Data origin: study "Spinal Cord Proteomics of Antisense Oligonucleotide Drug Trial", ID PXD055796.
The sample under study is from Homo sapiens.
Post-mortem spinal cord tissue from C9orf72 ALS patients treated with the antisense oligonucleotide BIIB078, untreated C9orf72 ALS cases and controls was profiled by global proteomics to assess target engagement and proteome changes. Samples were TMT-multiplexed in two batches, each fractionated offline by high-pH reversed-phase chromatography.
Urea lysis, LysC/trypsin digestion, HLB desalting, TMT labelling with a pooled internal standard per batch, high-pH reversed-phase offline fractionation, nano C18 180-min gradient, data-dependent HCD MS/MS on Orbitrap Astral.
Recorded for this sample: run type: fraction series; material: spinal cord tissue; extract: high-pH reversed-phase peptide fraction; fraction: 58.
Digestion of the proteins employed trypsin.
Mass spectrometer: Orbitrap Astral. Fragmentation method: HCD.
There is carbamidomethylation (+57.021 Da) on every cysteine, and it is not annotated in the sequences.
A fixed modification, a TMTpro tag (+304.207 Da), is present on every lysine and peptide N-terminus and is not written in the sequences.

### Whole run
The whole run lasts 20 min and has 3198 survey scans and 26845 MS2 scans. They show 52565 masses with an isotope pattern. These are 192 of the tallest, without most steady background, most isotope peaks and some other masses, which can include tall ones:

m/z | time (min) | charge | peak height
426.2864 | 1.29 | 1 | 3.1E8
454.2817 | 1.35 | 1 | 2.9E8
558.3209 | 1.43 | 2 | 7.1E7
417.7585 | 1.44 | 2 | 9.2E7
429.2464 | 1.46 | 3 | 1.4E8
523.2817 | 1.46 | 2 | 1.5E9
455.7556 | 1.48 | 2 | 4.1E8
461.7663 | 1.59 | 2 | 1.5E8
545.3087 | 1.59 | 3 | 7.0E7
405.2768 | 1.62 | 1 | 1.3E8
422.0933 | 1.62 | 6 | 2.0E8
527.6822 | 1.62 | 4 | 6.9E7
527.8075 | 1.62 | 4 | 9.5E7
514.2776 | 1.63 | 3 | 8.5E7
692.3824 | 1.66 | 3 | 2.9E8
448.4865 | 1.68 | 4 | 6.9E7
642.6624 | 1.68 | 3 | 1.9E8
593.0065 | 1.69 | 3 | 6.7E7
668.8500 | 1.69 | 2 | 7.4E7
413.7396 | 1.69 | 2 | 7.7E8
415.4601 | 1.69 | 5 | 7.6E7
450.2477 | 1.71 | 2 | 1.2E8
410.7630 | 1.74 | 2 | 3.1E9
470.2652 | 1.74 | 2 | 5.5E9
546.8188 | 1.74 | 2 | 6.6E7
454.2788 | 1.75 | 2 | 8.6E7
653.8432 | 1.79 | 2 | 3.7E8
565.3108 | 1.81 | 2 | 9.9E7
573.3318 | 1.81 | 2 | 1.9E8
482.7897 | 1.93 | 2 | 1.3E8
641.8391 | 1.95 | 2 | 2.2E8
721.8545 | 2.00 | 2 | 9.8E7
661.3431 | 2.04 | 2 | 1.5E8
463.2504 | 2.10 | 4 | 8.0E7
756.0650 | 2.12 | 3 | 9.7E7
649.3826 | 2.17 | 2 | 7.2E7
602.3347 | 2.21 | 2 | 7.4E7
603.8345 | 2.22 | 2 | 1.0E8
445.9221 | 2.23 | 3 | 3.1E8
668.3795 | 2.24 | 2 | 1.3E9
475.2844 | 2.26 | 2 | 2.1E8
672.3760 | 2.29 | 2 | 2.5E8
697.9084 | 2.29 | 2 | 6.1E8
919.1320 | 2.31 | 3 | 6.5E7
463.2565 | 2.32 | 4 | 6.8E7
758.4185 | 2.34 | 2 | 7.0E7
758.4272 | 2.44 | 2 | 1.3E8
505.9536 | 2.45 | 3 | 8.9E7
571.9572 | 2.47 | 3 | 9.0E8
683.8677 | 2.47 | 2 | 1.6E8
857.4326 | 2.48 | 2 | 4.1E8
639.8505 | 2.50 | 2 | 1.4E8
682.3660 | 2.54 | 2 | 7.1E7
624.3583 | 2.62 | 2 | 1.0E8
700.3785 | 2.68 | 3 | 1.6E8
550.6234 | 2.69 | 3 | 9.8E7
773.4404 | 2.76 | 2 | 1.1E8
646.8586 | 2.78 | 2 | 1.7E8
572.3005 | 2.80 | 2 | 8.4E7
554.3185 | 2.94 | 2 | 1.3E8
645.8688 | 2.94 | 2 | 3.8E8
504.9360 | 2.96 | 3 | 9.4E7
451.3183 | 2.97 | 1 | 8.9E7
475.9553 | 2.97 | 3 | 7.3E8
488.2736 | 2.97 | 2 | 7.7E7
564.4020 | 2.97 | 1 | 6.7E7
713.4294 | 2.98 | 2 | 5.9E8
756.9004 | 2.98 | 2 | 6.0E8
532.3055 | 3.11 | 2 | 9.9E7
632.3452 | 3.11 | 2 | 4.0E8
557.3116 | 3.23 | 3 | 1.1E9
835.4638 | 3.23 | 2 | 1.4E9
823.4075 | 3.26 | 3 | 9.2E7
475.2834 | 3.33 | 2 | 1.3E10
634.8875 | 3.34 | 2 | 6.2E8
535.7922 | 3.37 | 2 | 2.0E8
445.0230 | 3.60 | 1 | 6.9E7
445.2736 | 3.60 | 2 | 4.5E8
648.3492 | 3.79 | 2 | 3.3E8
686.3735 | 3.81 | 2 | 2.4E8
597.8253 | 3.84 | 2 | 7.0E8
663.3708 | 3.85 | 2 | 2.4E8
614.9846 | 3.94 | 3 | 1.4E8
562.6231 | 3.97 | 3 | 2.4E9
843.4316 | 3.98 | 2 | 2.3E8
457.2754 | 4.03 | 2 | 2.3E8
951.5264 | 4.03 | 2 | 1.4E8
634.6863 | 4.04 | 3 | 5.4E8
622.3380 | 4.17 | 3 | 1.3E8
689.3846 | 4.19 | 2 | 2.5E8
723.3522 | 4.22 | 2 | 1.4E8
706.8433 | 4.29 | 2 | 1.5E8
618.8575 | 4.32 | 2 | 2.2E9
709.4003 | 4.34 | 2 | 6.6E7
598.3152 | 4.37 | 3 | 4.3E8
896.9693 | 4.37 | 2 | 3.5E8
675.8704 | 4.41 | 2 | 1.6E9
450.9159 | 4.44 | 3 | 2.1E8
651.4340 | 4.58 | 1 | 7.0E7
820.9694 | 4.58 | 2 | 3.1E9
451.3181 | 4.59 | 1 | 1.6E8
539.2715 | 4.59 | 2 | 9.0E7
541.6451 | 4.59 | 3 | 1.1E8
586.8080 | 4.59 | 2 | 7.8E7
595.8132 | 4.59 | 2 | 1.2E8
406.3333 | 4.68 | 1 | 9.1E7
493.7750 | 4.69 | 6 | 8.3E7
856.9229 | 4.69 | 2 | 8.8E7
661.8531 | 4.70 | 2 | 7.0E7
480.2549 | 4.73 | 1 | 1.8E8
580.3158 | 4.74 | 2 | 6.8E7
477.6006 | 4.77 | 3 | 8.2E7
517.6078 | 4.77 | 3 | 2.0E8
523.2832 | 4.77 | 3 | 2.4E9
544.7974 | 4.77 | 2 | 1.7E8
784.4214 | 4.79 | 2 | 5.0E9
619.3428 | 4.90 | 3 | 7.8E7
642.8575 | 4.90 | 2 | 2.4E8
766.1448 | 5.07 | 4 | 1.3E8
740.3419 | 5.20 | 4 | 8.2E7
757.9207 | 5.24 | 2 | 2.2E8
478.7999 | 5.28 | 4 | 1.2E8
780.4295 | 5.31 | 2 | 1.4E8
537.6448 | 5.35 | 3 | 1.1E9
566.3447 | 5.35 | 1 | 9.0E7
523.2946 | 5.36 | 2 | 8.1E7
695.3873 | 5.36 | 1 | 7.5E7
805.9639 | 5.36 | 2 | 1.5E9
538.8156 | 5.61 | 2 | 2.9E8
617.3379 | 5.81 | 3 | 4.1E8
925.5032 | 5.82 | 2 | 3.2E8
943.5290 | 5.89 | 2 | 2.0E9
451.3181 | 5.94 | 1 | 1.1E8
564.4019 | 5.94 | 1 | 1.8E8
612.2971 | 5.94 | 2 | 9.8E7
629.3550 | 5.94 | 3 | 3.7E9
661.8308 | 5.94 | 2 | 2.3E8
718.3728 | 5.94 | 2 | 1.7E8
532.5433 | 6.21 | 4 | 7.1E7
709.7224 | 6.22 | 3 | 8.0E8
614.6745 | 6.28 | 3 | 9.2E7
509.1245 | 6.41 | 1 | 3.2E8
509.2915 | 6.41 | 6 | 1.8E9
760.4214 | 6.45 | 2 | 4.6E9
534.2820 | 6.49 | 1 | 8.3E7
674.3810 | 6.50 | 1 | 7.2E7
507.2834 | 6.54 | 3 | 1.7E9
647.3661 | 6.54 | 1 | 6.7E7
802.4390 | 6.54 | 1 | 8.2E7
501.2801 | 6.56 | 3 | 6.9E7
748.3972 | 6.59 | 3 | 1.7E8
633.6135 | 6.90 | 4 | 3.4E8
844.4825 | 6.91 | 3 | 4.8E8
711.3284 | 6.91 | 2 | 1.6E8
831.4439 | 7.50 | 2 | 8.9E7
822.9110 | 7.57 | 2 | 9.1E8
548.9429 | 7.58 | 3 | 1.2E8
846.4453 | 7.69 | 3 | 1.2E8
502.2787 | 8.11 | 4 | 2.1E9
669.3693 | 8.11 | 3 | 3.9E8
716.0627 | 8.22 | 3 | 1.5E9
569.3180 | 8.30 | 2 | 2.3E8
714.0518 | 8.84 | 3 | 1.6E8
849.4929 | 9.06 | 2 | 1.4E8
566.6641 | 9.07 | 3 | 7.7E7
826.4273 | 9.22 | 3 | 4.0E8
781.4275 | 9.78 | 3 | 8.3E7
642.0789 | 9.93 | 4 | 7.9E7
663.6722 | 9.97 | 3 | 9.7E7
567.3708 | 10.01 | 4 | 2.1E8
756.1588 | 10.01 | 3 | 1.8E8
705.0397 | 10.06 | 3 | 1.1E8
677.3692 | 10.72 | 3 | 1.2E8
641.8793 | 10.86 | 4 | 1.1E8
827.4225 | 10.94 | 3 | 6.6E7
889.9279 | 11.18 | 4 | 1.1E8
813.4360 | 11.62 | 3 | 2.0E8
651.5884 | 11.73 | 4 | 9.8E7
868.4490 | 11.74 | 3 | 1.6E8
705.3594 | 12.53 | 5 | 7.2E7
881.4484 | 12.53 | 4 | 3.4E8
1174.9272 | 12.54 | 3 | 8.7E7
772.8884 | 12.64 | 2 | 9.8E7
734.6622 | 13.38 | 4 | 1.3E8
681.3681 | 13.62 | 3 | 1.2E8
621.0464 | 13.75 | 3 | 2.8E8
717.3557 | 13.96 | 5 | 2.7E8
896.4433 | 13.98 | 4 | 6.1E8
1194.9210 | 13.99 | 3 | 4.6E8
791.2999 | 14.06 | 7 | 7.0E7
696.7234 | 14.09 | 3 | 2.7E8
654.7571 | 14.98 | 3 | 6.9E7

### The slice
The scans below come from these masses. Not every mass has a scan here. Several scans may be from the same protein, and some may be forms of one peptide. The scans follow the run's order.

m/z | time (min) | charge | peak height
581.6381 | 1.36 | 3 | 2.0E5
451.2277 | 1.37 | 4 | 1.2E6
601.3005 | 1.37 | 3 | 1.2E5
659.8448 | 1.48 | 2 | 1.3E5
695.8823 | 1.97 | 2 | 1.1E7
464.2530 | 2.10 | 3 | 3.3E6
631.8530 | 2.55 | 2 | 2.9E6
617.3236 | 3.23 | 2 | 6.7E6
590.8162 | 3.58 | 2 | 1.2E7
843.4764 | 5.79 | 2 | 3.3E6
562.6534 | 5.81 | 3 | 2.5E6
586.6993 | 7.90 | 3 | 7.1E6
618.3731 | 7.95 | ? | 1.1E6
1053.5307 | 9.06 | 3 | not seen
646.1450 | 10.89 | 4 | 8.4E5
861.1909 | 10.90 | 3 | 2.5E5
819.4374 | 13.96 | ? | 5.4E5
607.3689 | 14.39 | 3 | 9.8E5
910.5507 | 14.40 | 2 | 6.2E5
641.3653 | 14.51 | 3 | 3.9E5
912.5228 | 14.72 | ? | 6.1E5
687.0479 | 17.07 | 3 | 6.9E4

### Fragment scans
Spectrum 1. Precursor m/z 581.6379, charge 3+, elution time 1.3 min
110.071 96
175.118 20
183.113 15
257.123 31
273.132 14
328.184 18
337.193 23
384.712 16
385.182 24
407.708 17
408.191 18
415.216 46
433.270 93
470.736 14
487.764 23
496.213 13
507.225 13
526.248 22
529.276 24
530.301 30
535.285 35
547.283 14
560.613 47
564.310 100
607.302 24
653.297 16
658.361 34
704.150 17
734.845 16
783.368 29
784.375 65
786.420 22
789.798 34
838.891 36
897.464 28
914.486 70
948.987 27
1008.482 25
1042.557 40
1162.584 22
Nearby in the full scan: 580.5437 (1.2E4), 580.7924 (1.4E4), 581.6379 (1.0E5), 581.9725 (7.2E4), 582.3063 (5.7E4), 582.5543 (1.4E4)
Peptide call: QMHQQQQVQQR, probability 0.99
From: Nuclear receptor coactivator 2 (NCOA2, Q15596)
Peak identities:
110.071 96 imm. H
175.118 20 y1
183.113 15 n/a
257.123 31 internal QQ
273.132 14 n/a
328.184 18 n/a
337.193 23 n/a
384.712 16 n/a
385.182 24 internal QQQ
407.708 17 n/a
408.191 18 n/a
415.216 46 b4^2+
433.270 93 b1
470.736 14 b5-NH3^2+
487.764 23 n/a
496.213 13 n/a
507.225 13 n/a
526.248 22 n/a
529.276 24 n/a
530.301 30 y4
535.285 35 n/a
547.283 14 b2-NH3
560.613 47 n/a
564.310 100 b2
607.302 24 b7^2+
653.297 16 n/a
658.361 34 y5
704.150 17 n/a
734.845 16 n/a
783.368 29 n/a
784.375 65 n/a
786.420 22 y6
789.798 34 n/a
838.891 36 n/a
897.464 28 n/a
914.486 70 y7
948.987 27 n/a
1008.482 25 n/a
1042.557 40 n/a
1162.584 22 n/a

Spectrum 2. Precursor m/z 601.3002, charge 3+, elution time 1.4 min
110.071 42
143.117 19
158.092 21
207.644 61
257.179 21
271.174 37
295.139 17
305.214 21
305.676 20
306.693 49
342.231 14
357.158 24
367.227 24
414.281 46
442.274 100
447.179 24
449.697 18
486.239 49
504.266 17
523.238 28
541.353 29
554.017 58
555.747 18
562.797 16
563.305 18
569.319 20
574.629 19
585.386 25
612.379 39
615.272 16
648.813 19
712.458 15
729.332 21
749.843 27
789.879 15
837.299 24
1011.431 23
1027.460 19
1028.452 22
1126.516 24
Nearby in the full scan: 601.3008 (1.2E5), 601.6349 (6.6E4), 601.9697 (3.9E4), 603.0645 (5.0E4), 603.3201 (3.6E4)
Peptide call: HVAVTNM[Oxidation]NEHSSR, probability 0.90
From: Kinesin-1 heavy chain (KIF5B, P33176) (or a close relative)
Peak identities:
110.071 42 imm. H
143.117 19 n/a
158.092 21 y1-NH3
207.644 61 n/a
257.179 21 n/a
271.174 37 b2^2+
295.139 17 n/a
305.214 21 intact tag
305.676 20 n/a
306.693 49 b3^2+
342.231 14 n/a
357.158 24 n/a
367.227 24 n/a
414.281 46 a1
442.274 100 b1
447.179 24 n/a
449.697 18 n/a
486.239 49 y4
504.266 17 n/a
523.238 28 n/a
541.353 29 n/a
554.017 58 n/a
555.747 18 n/a
562.797 16 n/a
563.305 18 n/a
569.319 20 n/a
574.629 19 n/a
585.386 25 n/a
612.379 39 b3
615.272 16 n/a
648.813 19 n/a
712.458 15 n/a
729.332 21 y6
749.843 27 n/a
789.879 15 n/a
837.299 24 n/a
1011.431 23 n/a
1027.460 19 y9-CH4SO
1028.452 22 n/a
1126.516 24 n/a

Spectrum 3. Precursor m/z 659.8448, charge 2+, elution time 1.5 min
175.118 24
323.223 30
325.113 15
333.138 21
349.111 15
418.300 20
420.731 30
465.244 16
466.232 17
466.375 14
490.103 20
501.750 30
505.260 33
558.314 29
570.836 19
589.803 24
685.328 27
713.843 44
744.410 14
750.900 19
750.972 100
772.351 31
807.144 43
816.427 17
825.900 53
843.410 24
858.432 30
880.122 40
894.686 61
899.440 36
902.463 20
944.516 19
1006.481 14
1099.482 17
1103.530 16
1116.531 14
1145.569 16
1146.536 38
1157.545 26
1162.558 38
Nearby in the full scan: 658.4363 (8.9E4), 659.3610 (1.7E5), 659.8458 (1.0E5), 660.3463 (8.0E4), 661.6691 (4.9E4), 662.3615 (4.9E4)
Peptide call: LESHCAAAR, probability 0.85; or anything else, probability 0.15
From: Myelin-associated glycoprotein (MAG, P20916)
Peak identities:
175.118 24 y1
323.223 30 n/a
325.113 15 n/a
333.138 21 n/a
349.111 15 n/a
418.300 20 b1
420.731 30 n/a
465.244 16 n/a
466.232 17 b5^2+
466.375 14 n/a
490.103 20 n/a
501.750 30 b6^2+
505.260 33 n/a
558.314 29 n/a
570.836 19 n/a
589.803 24 n/a
685.328 27 y6
713.843 44 n/a
744.410 14 n/a
750.900 19 n/a
750.972 100 n/a
772.351 31 y7
807.144 43 n/a
816.427 17 n/a
825.900 53 n/a
843.410 24 n/a
858.432 30 n/a
880.122 40 n/a
894.686 61 n/a
899.440 36 n/a
902.463 20 n/a
944.516 19 n/a
1006.481 14 n/a
1099.482 17 n/a
1103.530 16 n/a
1116.531 14 n/a
1145.569 16 n/a
1146.536 38 n/a
1157.545 26 n/a
1162.558 38 n/a

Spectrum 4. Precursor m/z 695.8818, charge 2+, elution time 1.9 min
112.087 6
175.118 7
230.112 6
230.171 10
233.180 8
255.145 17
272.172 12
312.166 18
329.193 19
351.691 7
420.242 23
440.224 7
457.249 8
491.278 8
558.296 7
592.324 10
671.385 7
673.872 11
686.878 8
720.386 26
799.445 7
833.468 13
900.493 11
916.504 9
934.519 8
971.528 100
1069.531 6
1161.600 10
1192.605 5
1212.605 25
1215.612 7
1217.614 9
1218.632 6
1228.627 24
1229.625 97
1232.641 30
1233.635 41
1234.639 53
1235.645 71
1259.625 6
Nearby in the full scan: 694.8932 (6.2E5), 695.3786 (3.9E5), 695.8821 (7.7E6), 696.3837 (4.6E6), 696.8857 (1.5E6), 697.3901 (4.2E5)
Peptide call: DATQITQGPR, probability 0.99
From: Neural cell adhesion molecule L1 (L1CAM, P32004)
Peak identities:
112.087 6 imm. R-NH3
175.118 7 y1
230.112 6 internal TQ
230.171 10 n/a
233.180 8 n/a
255.145 17 y2-NH3
272.172 12 y2
312.166 18 y3-NH3
329.193 19 y3
351.691 7 n/a
420.242 23 b1
440.224 7 y4-NH3
457.249 8 y4
491.278 8 b2
558.296 7 y5
592.324 10 b3
671.385 7 y6
673.872 11 n/a
686.878 8 parent-H2O^2+
720.386 26 b4
799.445 7 y7
833.468 13 b5
900.493 11 y8
916.504 9 b6-H2O
934.519 8 b6
971.528 100 y9
1069.531 6 n/a
1161.600 10 n/a
1192.605 5 n/a
1212.605 25 n/a
1215.612 7 n/a
1217.614 9 n/a
1218.632 6 n/a
1228.627 24 n/a
1229.625 97 n/a
1232.641 30 n/a
1233.635 41 n/a
1234.639 53 n/a
1235.645 71 n/a
1259.625 6 n/a

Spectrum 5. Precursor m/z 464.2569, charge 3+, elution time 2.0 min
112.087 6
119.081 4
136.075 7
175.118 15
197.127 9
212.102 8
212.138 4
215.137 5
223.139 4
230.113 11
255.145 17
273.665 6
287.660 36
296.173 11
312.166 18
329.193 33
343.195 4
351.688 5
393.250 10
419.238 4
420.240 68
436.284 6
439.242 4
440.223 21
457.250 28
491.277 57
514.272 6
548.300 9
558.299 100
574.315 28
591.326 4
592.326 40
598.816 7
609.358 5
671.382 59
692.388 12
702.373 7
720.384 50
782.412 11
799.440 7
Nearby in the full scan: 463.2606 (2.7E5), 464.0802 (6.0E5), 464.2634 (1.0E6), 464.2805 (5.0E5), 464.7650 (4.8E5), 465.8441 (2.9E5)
Same neutral mass as scan 4, in a different charge state and at about the same time. The peaks in common include scan 4's b3, b4, y1, y3, y4, y5, y6 and y7.
Peptide call: DATQITQGPR, probability 0.99
From: Neural cell adhesion molecule L1 (L1CAM, P32004)
Peak identities:
112.087 6 imm. R-NH3
119.081 4 n/a
136.075 7 n/a
175.118 15 y1
197.127 9 internal IT-H2O
212.102 8 internal TQ-H2O
212.138 4 n/a
215.137 5 internal IT
223.139 4 n/a
230.113 11 internal TQ
255.145 17 y2-NH3
273.665 6 n/a
287.660 36 n/a
296.173 11 n/a
312.166 18 y3-NH3
329.193 33 y3
343.195 4 internal TQI
351.688 5 n/a
393.250 10 n/a
419.238 4 n/a
420.240 68 b1
436.284 6 n/a
439.242 4 y4-H2O
440.223 21 y4-NH3
457.250 28 y4
491.277 57 b2
514.272 6 n/a
548.300 9 n/a
558.299 100 y5
574.315 28 b3-H2O
591.326 4 n/a
592.326 40 b3
598.816 7 n/a
609.358 5 n/a
671.382 59 y6
692.388 12 a4
702.373 7 b4-H2O
720.384 50 b4
782.412 11 y7-NH3
799.440 7 y7

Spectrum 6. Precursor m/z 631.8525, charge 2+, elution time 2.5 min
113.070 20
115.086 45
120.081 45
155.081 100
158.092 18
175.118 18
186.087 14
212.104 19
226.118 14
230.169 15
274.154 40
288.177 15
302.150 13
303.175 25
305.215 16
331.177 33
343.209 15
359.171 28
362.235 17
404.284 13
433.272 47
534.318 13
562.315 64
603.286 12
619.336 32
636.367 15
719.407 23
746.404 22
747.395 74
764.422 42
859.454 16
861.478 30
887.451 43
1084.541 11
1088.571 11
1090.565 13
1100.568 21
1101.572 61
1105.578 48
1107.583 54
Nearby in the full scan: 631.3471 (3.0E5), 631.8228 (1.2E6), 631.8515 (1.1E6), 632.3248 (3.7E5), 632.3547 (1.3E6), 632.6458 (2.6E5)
Peptide call: VLENAEGAR, probability 0.90
From: Stress-70 protein, mitochondrial (HSPA9, P38646)
Peak identities:
113.070 20 n/a
115.086 45 n/a
120.081 45 n/a
155.081 100 n/a
158.092 18 y1-NH3
175.118 18 y1
186.087 14 n/a
212.104 19 n/a
226.118 14 n/a
230.169 15 n/a
274.154 40 n/a
288.177 15 n/a
302.150 13 n/a
303.175 25 y3
305.215 16 intact tag
331.177 33 n/a
343.209 15 n/a
359.171 28 n/a
362.235 17 n/a
404.284 13 b1
433.272 47 n/a
534.318 13 n/a
562.315 64 n/a
603.286 12 n/a
619.336 32 n/a
636.367 15 n/a
719.407 23 n/a
746.404 22 n/a
747.395 74 n/a
764.422 42 n/a
859.454 16 n/a
861.478 30 n/a
887.451 43 n/a
1084.541 11 n/a
1088.571 11 b8
1090.565 13 n/a
1100.568 21 n/a
1101.572 61 n/a
1105.578 48 n/a
1107.583 54 n/a

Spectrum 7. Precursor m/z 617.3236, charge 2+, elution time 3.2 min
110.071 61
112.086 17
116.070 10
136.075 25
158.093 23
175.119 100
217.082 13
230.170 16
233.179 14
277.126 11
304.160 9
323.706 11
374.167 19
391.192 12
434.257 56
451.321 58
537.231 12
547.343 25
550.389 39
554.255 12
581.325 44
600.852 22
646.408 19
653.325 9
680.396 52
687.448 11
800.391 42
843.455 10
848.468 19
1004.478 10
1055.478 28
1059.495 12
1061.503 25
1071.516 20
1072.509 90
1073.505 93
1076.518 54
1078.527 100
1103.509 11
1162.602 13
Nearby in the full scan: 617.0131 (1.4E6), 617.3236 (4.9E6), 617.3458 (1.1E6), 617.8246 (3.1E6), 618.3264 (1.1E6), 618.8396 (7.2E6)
Peptide call: EFVYSER, probability 0.99
From: Myelin-associated glycoprotein (MAG, P20916)
Peak identities:
110.071 61 n/a
112.086 17 imm. R-NH3
116.070 10 n/a
136.075 25 imm. Y
158.093 23 y1-NH3
175.119 100 y1
217.082 13 n/a
230.170 16 n/a
233.179 14 n/a
277.126 11 n/a
304.160 9 y2
323.706 11 n/a
374.167 19 y3-NH3
391.192 12 y3
434.257 56 b1
451.321 58 n/a
537.231 12 y4-NH3
547.343 25 n/a
550.389 39 n/a
554.255 12 y4
581.325 44 b2
600.852 22 n/a
646.408 19 n/a
653.325 9 y5
680.396 52 b3
687.448 11 n/a
800.391 42 y6
843.455 10 b4
848.468 19 n/a
1004.478 10 n/a
1055.478 28 n/a
1059.495 12 n/a
1061.503 25 n/a
1071.516 20 n/a
1072.509 90 n/a
1073.505 93 n/a
1076.518 54 n/a
1078.527 100 n/a
1103.509 11 n/a
1162.602 13 n/a

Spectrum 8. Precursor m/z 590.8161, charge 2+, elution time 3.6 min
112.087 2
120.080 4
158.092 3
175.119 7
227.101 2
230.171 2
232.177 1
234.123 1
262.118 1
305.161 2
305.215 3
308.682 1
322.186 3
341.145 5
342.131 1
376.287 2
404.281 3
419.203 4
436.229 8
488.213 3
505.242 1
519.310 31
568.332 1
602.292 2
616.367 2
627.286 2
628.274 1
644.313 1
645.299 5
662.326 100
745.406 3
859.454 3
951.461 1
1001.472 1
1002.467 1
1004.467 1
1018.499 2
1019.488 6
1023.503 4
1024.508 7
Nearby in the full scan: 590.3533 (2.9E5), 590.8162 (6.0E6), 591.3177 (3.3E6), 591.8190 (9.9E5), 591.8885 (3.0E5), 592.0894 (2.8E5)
Peptide call: VDPENFR, probability 0.99
From: Hemoglobin subunit beta (HBB, P68871) (or a close relative)
Peak identities:
112.087 2 imm. R-NH3
120.080 4 imm. F
158.092 3 y1-NH3
175.119 7 y1
227.101 2 internal PE
230.171 2 n/a
232.177 1 n/a
234.123 1 internal NF-CO
262.118 1 internal NF
305.161 2 y2-NH3
305.215 3 intact tag
308.682 1 n/a
322.186 3 y2
341.145 5 internal PEN
342.131 1 internal DPE
376.287 2 a1
404.281 3 b1
419.203 4 y3-NH3
436.229 8 y3
488.213 3 internal PENF
505.242 1 n/a
519.310 31 b2
568.332 1 n/a
602.292 2 n/a
616.367 2 b3
627.286 2 n/a
628.274 1 n/a
644.313 1 y5-H2O
645.299 5 y5-NH3
662.326 100 y5
745.406 3 b4
859.454 3 b5
951.461 1 n/a
1001.472 1 n/a
1002.467 1 n/a
1004.467 1 n/a
1018.499 2 n/a
1019.488 6 n/a
1023.503 4 n/a
1024.508 7 n/a

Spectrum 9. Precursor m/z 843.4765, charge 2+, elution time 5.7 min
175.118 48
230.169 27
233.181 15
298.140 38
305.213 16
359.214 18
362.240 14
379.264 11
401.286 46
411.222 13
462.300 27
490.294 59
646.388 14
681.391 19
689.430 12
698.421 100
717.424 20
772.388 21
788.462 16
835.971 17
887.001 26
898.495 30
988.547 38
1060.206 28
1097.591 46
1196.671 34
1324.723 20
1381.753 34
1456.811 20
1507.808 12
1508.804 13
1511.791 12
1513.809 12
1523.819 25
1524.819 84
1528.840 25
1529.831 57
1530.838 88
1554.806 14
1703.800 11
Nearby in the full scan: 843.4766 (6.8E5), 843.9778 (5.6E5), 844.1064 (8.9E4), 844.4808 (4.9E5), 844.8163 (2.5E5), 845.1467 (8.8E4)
Peptide call: GQVGAAAEPAELIR, probability 0.99
From: Tetratricopeptide repeat protein 9A (TTC9, Q92623)
Peak identities:
175.118 48 y1
230.169 27 n/a
233.181 15 n/a
298.140 38 internal AEP
305.213 16 intact tag
359.214 18 n/a
362.240 14 b1
379.264 11 n/a
401.286 46 y3
411.222 13 internal PAEL
462.300 27 a2
490.294 59 b2
646.388 14 b4
681.391 19 y6-NH3
689.430 12 a5
698.421 100 y6
717.424 20 b5
772.388 21 n/a
788.462 16 b6
835.971 17 n/a
887.001 26 n/a
898.495 30 y8
988.547 38 b8
1060.206 28 n/a
1097.591 46 y11
1196.671 34 y12
1324.723 20 y13
1381.753 34 b12-NH3
1456.811 20 n/a
1507.808 12 n/a
1508.804 13 n/a
1511.791 12 n/a
1513.809 12 n/a
1523.819 25 n/a
1524.819 84 n/a
1528.840 25 n/a
1529.831 57 n/a
1530.838 88 n/a
1554.806 14 n/a
1703.800 11 n/a

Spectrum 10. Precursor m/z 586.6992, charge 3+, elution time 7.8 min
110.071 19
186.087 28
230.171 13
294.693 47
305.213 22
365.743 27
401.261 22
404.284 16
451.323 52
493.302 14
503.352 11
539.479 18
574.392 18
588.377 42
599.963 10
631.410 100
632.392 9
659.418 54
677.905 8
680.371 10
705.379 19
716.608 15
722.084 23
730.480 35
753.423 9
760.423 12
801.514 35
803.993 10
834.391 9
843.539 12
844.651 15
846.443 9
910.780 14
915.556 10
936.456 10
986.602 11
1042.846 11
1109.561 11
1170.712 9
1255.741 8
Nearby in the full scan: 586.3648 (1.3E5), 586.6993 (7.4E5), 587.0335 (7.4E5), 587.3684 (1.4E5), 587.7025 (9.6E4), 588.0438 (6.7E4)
Peptide call: VVAGVANALAHK, probability 0.99
From: Hemoglobin subunit beta (HBB, P68871) (or a close relative)
Peak identities:
110.071 19 imm. H
186.087 28 internal AN
230.171 13 n/a
294.693 47 y2^2+
305.213 22 intact tag
365.743 27 n/a
401.261 22 n/a
404.284 16 b1
451.323 52 y1
493.302 14 n/a
503.352 11 b2
539.479 18 n/a
574.392 18 b3
588.377 42 y2
599.963 10 n/a
631.410 100 b4
632.392 9 n/a
659.418 54 y3
677.905 8 y11^2+
680.371 10 n/a
705.379 19 n/a
716.608 15 n/a
722.084 23 n/a
730.480 35 b5
753.423 9 n/a
760.423 12 n/a
801.514 35 b6
803.993 10 n/a
834.391 9 n/a
843.539 12 y5
844.651 15 n/a
846.443 9 n/a
910.780 14 n/a
915.556 10 b7
936.456 10 n/a
986.602 11 b8
1042.846 11 n/a
1109.561 11 n/a
1170.712 9 b10
1255.741 8 y10

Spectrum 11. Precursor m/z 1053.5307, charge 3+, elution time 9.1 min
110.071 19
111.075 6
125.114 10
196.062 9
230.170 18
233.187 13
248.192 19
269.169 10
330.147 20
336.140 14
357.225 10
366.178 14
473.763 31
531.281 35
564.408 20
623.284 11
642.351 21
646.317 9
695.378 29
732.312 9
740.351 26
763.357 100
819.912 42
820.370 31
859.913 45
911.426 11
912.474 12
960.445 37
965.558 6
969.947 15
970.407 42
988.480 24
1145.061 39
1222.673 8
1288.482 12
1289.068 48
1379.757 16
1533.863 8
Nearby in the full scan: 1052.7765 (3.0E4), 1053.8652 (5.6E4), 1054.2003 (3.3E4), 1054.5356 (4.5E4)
Peptide call: RLEENDDDAYLNSPWADNTALK, probability 0.90
From: Cilia- and flagella-associated protein 298 (CFAP298, P57076)
Peak identities:
110.071 19 n/a
111.075 6 n/a
125.114 10 n/a
196.062 9 n/a
230.170 18 n/a
233.187 13 n/a
248.192 19 n/a
269.169 10 n/a
330.147 20 n/a
336.140 14 n/a
357.225 10 n/a
366.178 14 n/a
473.763 31 b5^2+
531.281 35 b6^2+
564.408 20 y2
623.284 11 n/a
642.351 21 n/a
646.317 9 b8^2+
695.378 29 y10-NH3^2+
732.312 9 n/a
740.351 26 n/a
763.357 100 b10^2+
819.912 42 b11^2+
820.370 31 n/a
859.913 45 n/a
911.426 11 b13-H2O^2+
912.474 12 n/a
960.445 37 b14-NH3^2+
965.558 6 y6
969.947 15 n/a
970.407 42 n/a
988.480 24 n/a
1145.061 39 n/a
1222.673 8 y8
1288.482 12 n/a
1289.068 48 n/a
1379.757 16 n/a
1533.863 8 n/a

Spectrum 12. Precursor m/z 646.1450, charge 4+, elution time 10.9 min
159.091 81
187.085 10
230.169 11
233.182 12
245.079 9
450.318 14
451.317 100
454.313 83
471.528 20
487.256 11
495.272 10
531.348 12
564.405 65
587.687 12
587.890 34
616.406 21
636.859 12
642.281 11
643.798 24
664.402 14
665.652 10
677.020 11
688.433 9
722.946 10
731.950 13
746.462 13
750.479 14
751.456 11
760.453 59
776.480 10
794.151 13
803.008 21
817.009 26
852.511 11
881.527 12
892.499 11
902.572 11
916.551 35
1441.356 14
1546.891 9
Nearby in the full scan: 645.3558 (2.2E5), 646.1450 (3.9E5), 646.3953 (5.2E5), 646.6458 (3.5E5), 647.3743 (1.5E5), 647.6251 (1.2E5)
Peptide call: LGKPGLGGSSGLAGAWLK, probability 0.99
From: Methylated-DNA--protein-cysteine methyltransferase (MGMT, P16455)
Peak identities:
159.091 81 imm. W
187.085 10 n/a
230.169 11 n/a
233.182 12 n/a
245.079 9 n/a
450.318 14 n/a
451.317 100 y1
454.313 83 b3^2+
471.528 20 n/a
487.256 11 n/a
495.272 10 n/a
531.348 12 b5^2+
564.405 65 y2
587.687 12 n/a
587.890 34 b6^2+
616.406 21 b7^2+
636.859 12 n/a
642.281 11 n/a
643.798 24 n/a
664.402 14 n/a
665.652 10 n/a
677.020 11 n/a
688.433 9 b9^2+
722.946 10 b10-H2O^2+
731.950 13 b10^2+
746.462 13 n/a
750.479 14 y3
751.456 11 b11-H2O^2+
760.453 59 b11^2+
776.480 10 n/a
794.151 13 n/a
803.008 21 n/a
817.009 26 b12^2+
852.511 11 b13^2+
881.527 12 n/a
892.499 11 n/a
902.572 11 n/a
916.551 35 b15^2+
1441.356 14 n/a
1546.891 9 n/a

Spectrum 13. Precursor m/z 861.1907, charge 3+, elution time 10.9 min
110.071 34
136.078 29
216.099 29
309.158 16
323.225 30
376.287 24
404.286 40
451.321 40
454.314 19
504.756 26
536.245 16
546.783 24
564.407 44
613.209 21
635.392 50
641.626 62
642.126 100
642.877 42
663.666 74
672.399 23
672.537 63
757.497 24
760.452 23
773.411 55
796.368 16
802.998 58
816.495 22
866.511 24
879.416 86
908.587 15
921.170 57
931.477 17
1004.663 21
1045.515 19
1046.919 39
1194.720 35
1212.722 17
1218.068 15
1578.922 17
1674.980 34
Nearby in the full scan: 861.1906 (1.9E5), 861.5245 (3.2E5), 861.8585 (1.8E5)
The same neutral mass as scan 12, at another charge and at about the same time. Shared peaks include that scan's b3^2+, b11^2+, y1 and y2.
Peptide call: LGKPGLGGSSGLAGAWLK, probability 0.90
From: Methylated-DNA--protein-cysteine methyltransferase (MGMT, P16455)
Peak identities:
110.071 34 n/a
136.078 29 n/a
216.099 29 n/a
309.158 16 n/a
323.225 30 n/a
376.287 24 n/a
404.286 40 n/a
451.321 40 y1
454.314 19 b3^2+
504.756 26 n/a
536.245 16 n/a
546.783 24 n/a
564.407 44 y2
613.209 21 n/a
635.392 50 n/a
641.626 62 n/a
642.126 100 n/a
642.877 42 n/a
663.666 74 n/a
672.399 23 n/a
672.537 63 n/a
757.497 24 n/a
760.452 23 b11^2+
773.411 55 n/a
796.368 16 n/a
802.998 58 n/a
816.495 22 n/a
866.511 24 n/a
879.416 86 n/a
908.587 15 n/a
921.170 57 n/a
931.477 17 n/a
1004.663 21 b4
1045.515 19 n/a
1046.919 39 n/a
1194.720 35 n/a
1212.722 17 n/a
1218.068 15 n/a
1578.922 17 n/a
1674.980 34 y15

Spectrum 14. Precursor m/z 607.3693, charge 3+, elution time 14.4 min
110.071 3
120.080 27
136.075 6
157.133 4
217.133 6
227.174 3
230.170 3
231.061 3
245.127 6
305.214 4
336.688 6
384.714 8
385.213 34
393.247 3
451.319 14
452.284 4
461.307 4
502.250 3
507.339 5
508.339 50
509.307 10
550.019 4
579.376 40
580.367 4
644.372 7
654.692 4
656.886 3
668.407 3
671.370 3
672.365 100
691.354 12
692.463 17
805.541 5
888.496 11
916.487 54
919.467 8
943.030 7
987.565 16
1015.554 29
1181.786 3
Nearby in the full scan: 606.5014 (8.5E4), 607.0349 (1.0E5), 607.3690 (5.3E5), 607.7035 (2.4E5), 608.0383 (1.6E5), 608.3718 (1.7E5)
Peptide call: FGYPFVIIAGK, probability 0.99
From: Probable proline--tRNA ligase, mitochondrial (PARS2, Q7L3T8)
Peak identities:
110.071 3 n/a
120.080 27 imm. F
136.075 6 imm. Y
157.133 4 n/a
217.133 6 internal PF-CO
227.174 3 internal II
230.170 3 n/a
231.061 3 n/a
245.127 6 internal PF
305.214 4 intact tag
336.688 6 n/a
384.714 8 n/a
385.213 34 n/a
393.247 3 n/a
451.319 14 y1
452.284 4 b1
461.307 4 n/a
502.250 3 n/a
507.339 5 n/a
508.339 50 y2
509.307 10 b2
550.019 4 n/a
579.376 40 y3
580.367 4 n/a
644.372 7 a3
654.692 4 n/a
656.886 3 n/a
668.407 3 n/a
671.370 3 n/a
672.365 100 b3
691.354 12 n/a
692.463 17 y4
805.541 5 y5
888.496 11 a5
916.487 54 b5
919.467 8 n/a
943.030 7 n/a
987.565 16 a6
1015.554 29 b6
1181.786 3 n/a

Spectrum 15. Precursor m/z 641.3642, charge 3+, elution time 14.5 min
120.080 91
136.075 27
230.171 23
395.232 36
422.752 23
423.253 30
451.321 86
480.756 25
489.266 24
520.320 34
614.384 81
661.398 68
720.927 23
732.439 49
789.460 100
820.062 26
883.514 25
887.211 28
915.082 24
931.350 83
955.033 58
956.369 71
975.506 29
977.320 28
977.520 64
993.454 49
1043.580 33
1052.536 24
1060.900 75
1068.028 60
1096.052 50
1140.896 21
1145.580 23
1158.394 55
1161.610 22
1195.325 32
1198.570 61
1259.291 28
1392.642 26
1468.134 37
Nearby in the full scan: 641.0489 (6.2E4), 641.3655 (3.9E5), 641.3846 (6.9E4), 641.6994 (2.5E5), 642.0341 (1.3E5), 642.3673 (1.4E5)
Peptide call: GWLAGMGFALYK, probability 0.99
From: Immunoglobulin superfamily member 1 (IGSF1, Q8N6C5)
Peak identities:
120.080 91 imm. F
136.075 27 imm. Y
230.171 23 n/a
395.232 36 n/a
422.752 23 n/a
423.253 30 n/a
451.321 86 y1
480.756 25 n/a
489.266 24 n/a
520.320 34 a2
614.384 81 y2
661.398 68 b3
720.927 23 n/a
732.439 49 b4
789.460 100 b5
820.062 26 n/a
883.514 25 n/a
887.211 28 n/a
915.082 24 n/a
931.350 83 n/a
955.033 58 n/a
956.369 71 n/a
975.506 29 n/a
977.320 28 n/a
977.520 64 b7
993.454 49 n/a
1043.580 33 n/a
1052.536 24 n/a
1060.900 75 n/a
1068.028 60 n/a
1096.052 50 n/a
1140.896 21 n/a
1145.580 23 n/a
1158.394 55 n/a
1161.610 22 n/a
1195.325 32 n/a
1198.570 61 n/a
1259.291 28 n/a
1392.642 26 n/a
1468.134 37 n/a

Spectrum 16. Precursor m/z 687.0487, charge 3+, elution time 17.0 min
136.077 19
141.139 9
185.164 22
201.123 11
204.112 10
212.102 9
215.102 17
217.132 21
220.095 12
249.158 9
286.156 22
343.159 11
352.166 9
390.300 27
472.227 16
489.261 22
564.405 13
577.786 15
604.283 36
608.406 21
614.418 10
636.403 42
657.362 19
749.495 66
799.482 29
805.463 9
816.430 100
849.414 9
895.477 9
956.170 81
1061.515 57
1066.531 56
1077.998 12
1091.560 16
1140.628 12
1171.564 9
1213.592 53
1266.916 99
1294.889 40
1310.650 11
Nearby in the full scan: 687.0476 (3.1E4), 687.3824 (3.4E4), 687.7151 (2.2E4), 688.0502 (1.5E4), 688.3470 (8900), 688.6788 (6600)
Peptide call: IAFIPFSYLVDQWR, probability 0.99
From: Angiotensin-converting enzyme (ACE, P12821)
Peak identities:
136.077 19 imm. Y
141.139 9 n/a
185.164 22 n/a
201.123 11 n/a
204.112 10 n/a
212.102 9 n/a
215.102 17 internal VD
217.132 21 n/a
220.095 12 n/a
249.158 9 n/a
286.156 22 n/a
343.159 11 internal VDQ
352.166 9 n/a
390.300 27 a1
472.227 16 y3-NH3
489.261 22 y3
564.405 13 n/a
577.786 15 n/a
604.283 36 y4
608.406 21 a3
614.418 10 n/a
636.403 42 b3
657.362 19 n/a
749.495 66 b4
799.482 29 n/a
805.463 9 n/a
816.430 100 y6
849.414 9 n/a
895.477 9 n/a
956.170 81 n/a
1061.515 57 n/a
1066.531 56 y8
1077.998 12 n/a
1091.560 16 n/a
1140.628 12 n/a
1171.564 9 n/a
1213.592 53 y9
1266.916 99 n/a
1294.889 40 n/a
1310.650 11 y10

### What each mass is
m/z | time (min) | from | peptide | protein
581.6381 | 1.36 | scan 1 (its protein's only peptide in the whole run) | QMHQQQQVQQR | NCOA2 (rests on one peptide)
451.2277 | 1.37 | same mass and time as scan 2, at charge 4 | HVAVTNM[Oxidation]NEHSSR | KIF5B (or a close relative)
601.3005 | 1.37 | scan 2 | HVAVTNM[Oxidation]NEHSSR | KIF5B (or a close relative)
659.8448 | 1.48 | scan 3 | LESHCAAAR | MAG
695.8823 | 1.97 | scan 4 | DATQITQGPR | L1CAM
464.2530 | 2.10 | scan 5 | DATQITQGPR | L1CAM
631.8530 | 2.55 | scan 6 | VLENAEGAR | HSPA9
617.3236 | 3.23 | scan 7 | EFVYSER | MAG
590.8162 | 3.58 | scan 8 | VDPENFR | HBB (or a close relative)
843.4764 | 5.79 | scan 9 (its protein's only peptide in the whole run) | GQVGAAAEPAELIR | TTC9 (rests on one peptide)
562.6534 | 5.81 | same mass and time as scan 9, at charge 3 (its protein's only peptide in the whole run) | GQVGAAAEPAELIR | TTC9 (rests on one peptide)
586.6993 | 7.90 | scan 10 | VVAGVANALAHK | HBB (or a close relative)
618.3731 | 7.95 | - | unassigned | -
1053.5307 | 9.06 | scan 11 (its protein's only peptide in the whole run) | RLEENDDDAYLNSPWADNTALK | CFAP298 (rests on one peptide)
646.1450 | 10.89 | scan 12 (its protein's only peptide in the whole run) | LGKPGLGGSSGLAGAWLK | MGMT (rests on one peptide)
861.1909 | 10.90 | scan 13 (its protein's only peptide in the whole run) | LGKPGLGGSSGLAGAWLK | MGMT (rests on one peptide)
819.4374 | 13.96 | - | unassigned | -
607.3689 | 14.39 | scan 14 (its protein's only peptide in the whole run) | FGYPFVIIAGK | PARS2 (rests on one peptide)
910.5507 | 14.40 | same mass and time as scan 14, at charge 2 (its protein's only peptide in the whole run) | FGYPFVIIAGK | PARS2 (rests on one peptide)
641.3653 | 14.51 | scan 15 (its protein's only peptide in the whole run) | GWLAGMGFALYK | IGSF1 (rests on one peptide)
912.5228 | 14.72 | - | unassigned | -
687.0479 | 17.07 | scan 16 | IAFIPFSYLVDQWR | ACE

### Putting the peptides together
- Scans 3 and 7: 2 peptides of Myelin-associated glycoprotein (MAG, P20916). These scans cover residues 417-425 and 459-465 of its 626 residues.
- Scans 8 and 10: 2 peptides of Hemoglobin subunit beta (HBB, P68871). These scans cover residues 99-105 and 134-145 of its 147 residues. Each could also come from a close relative.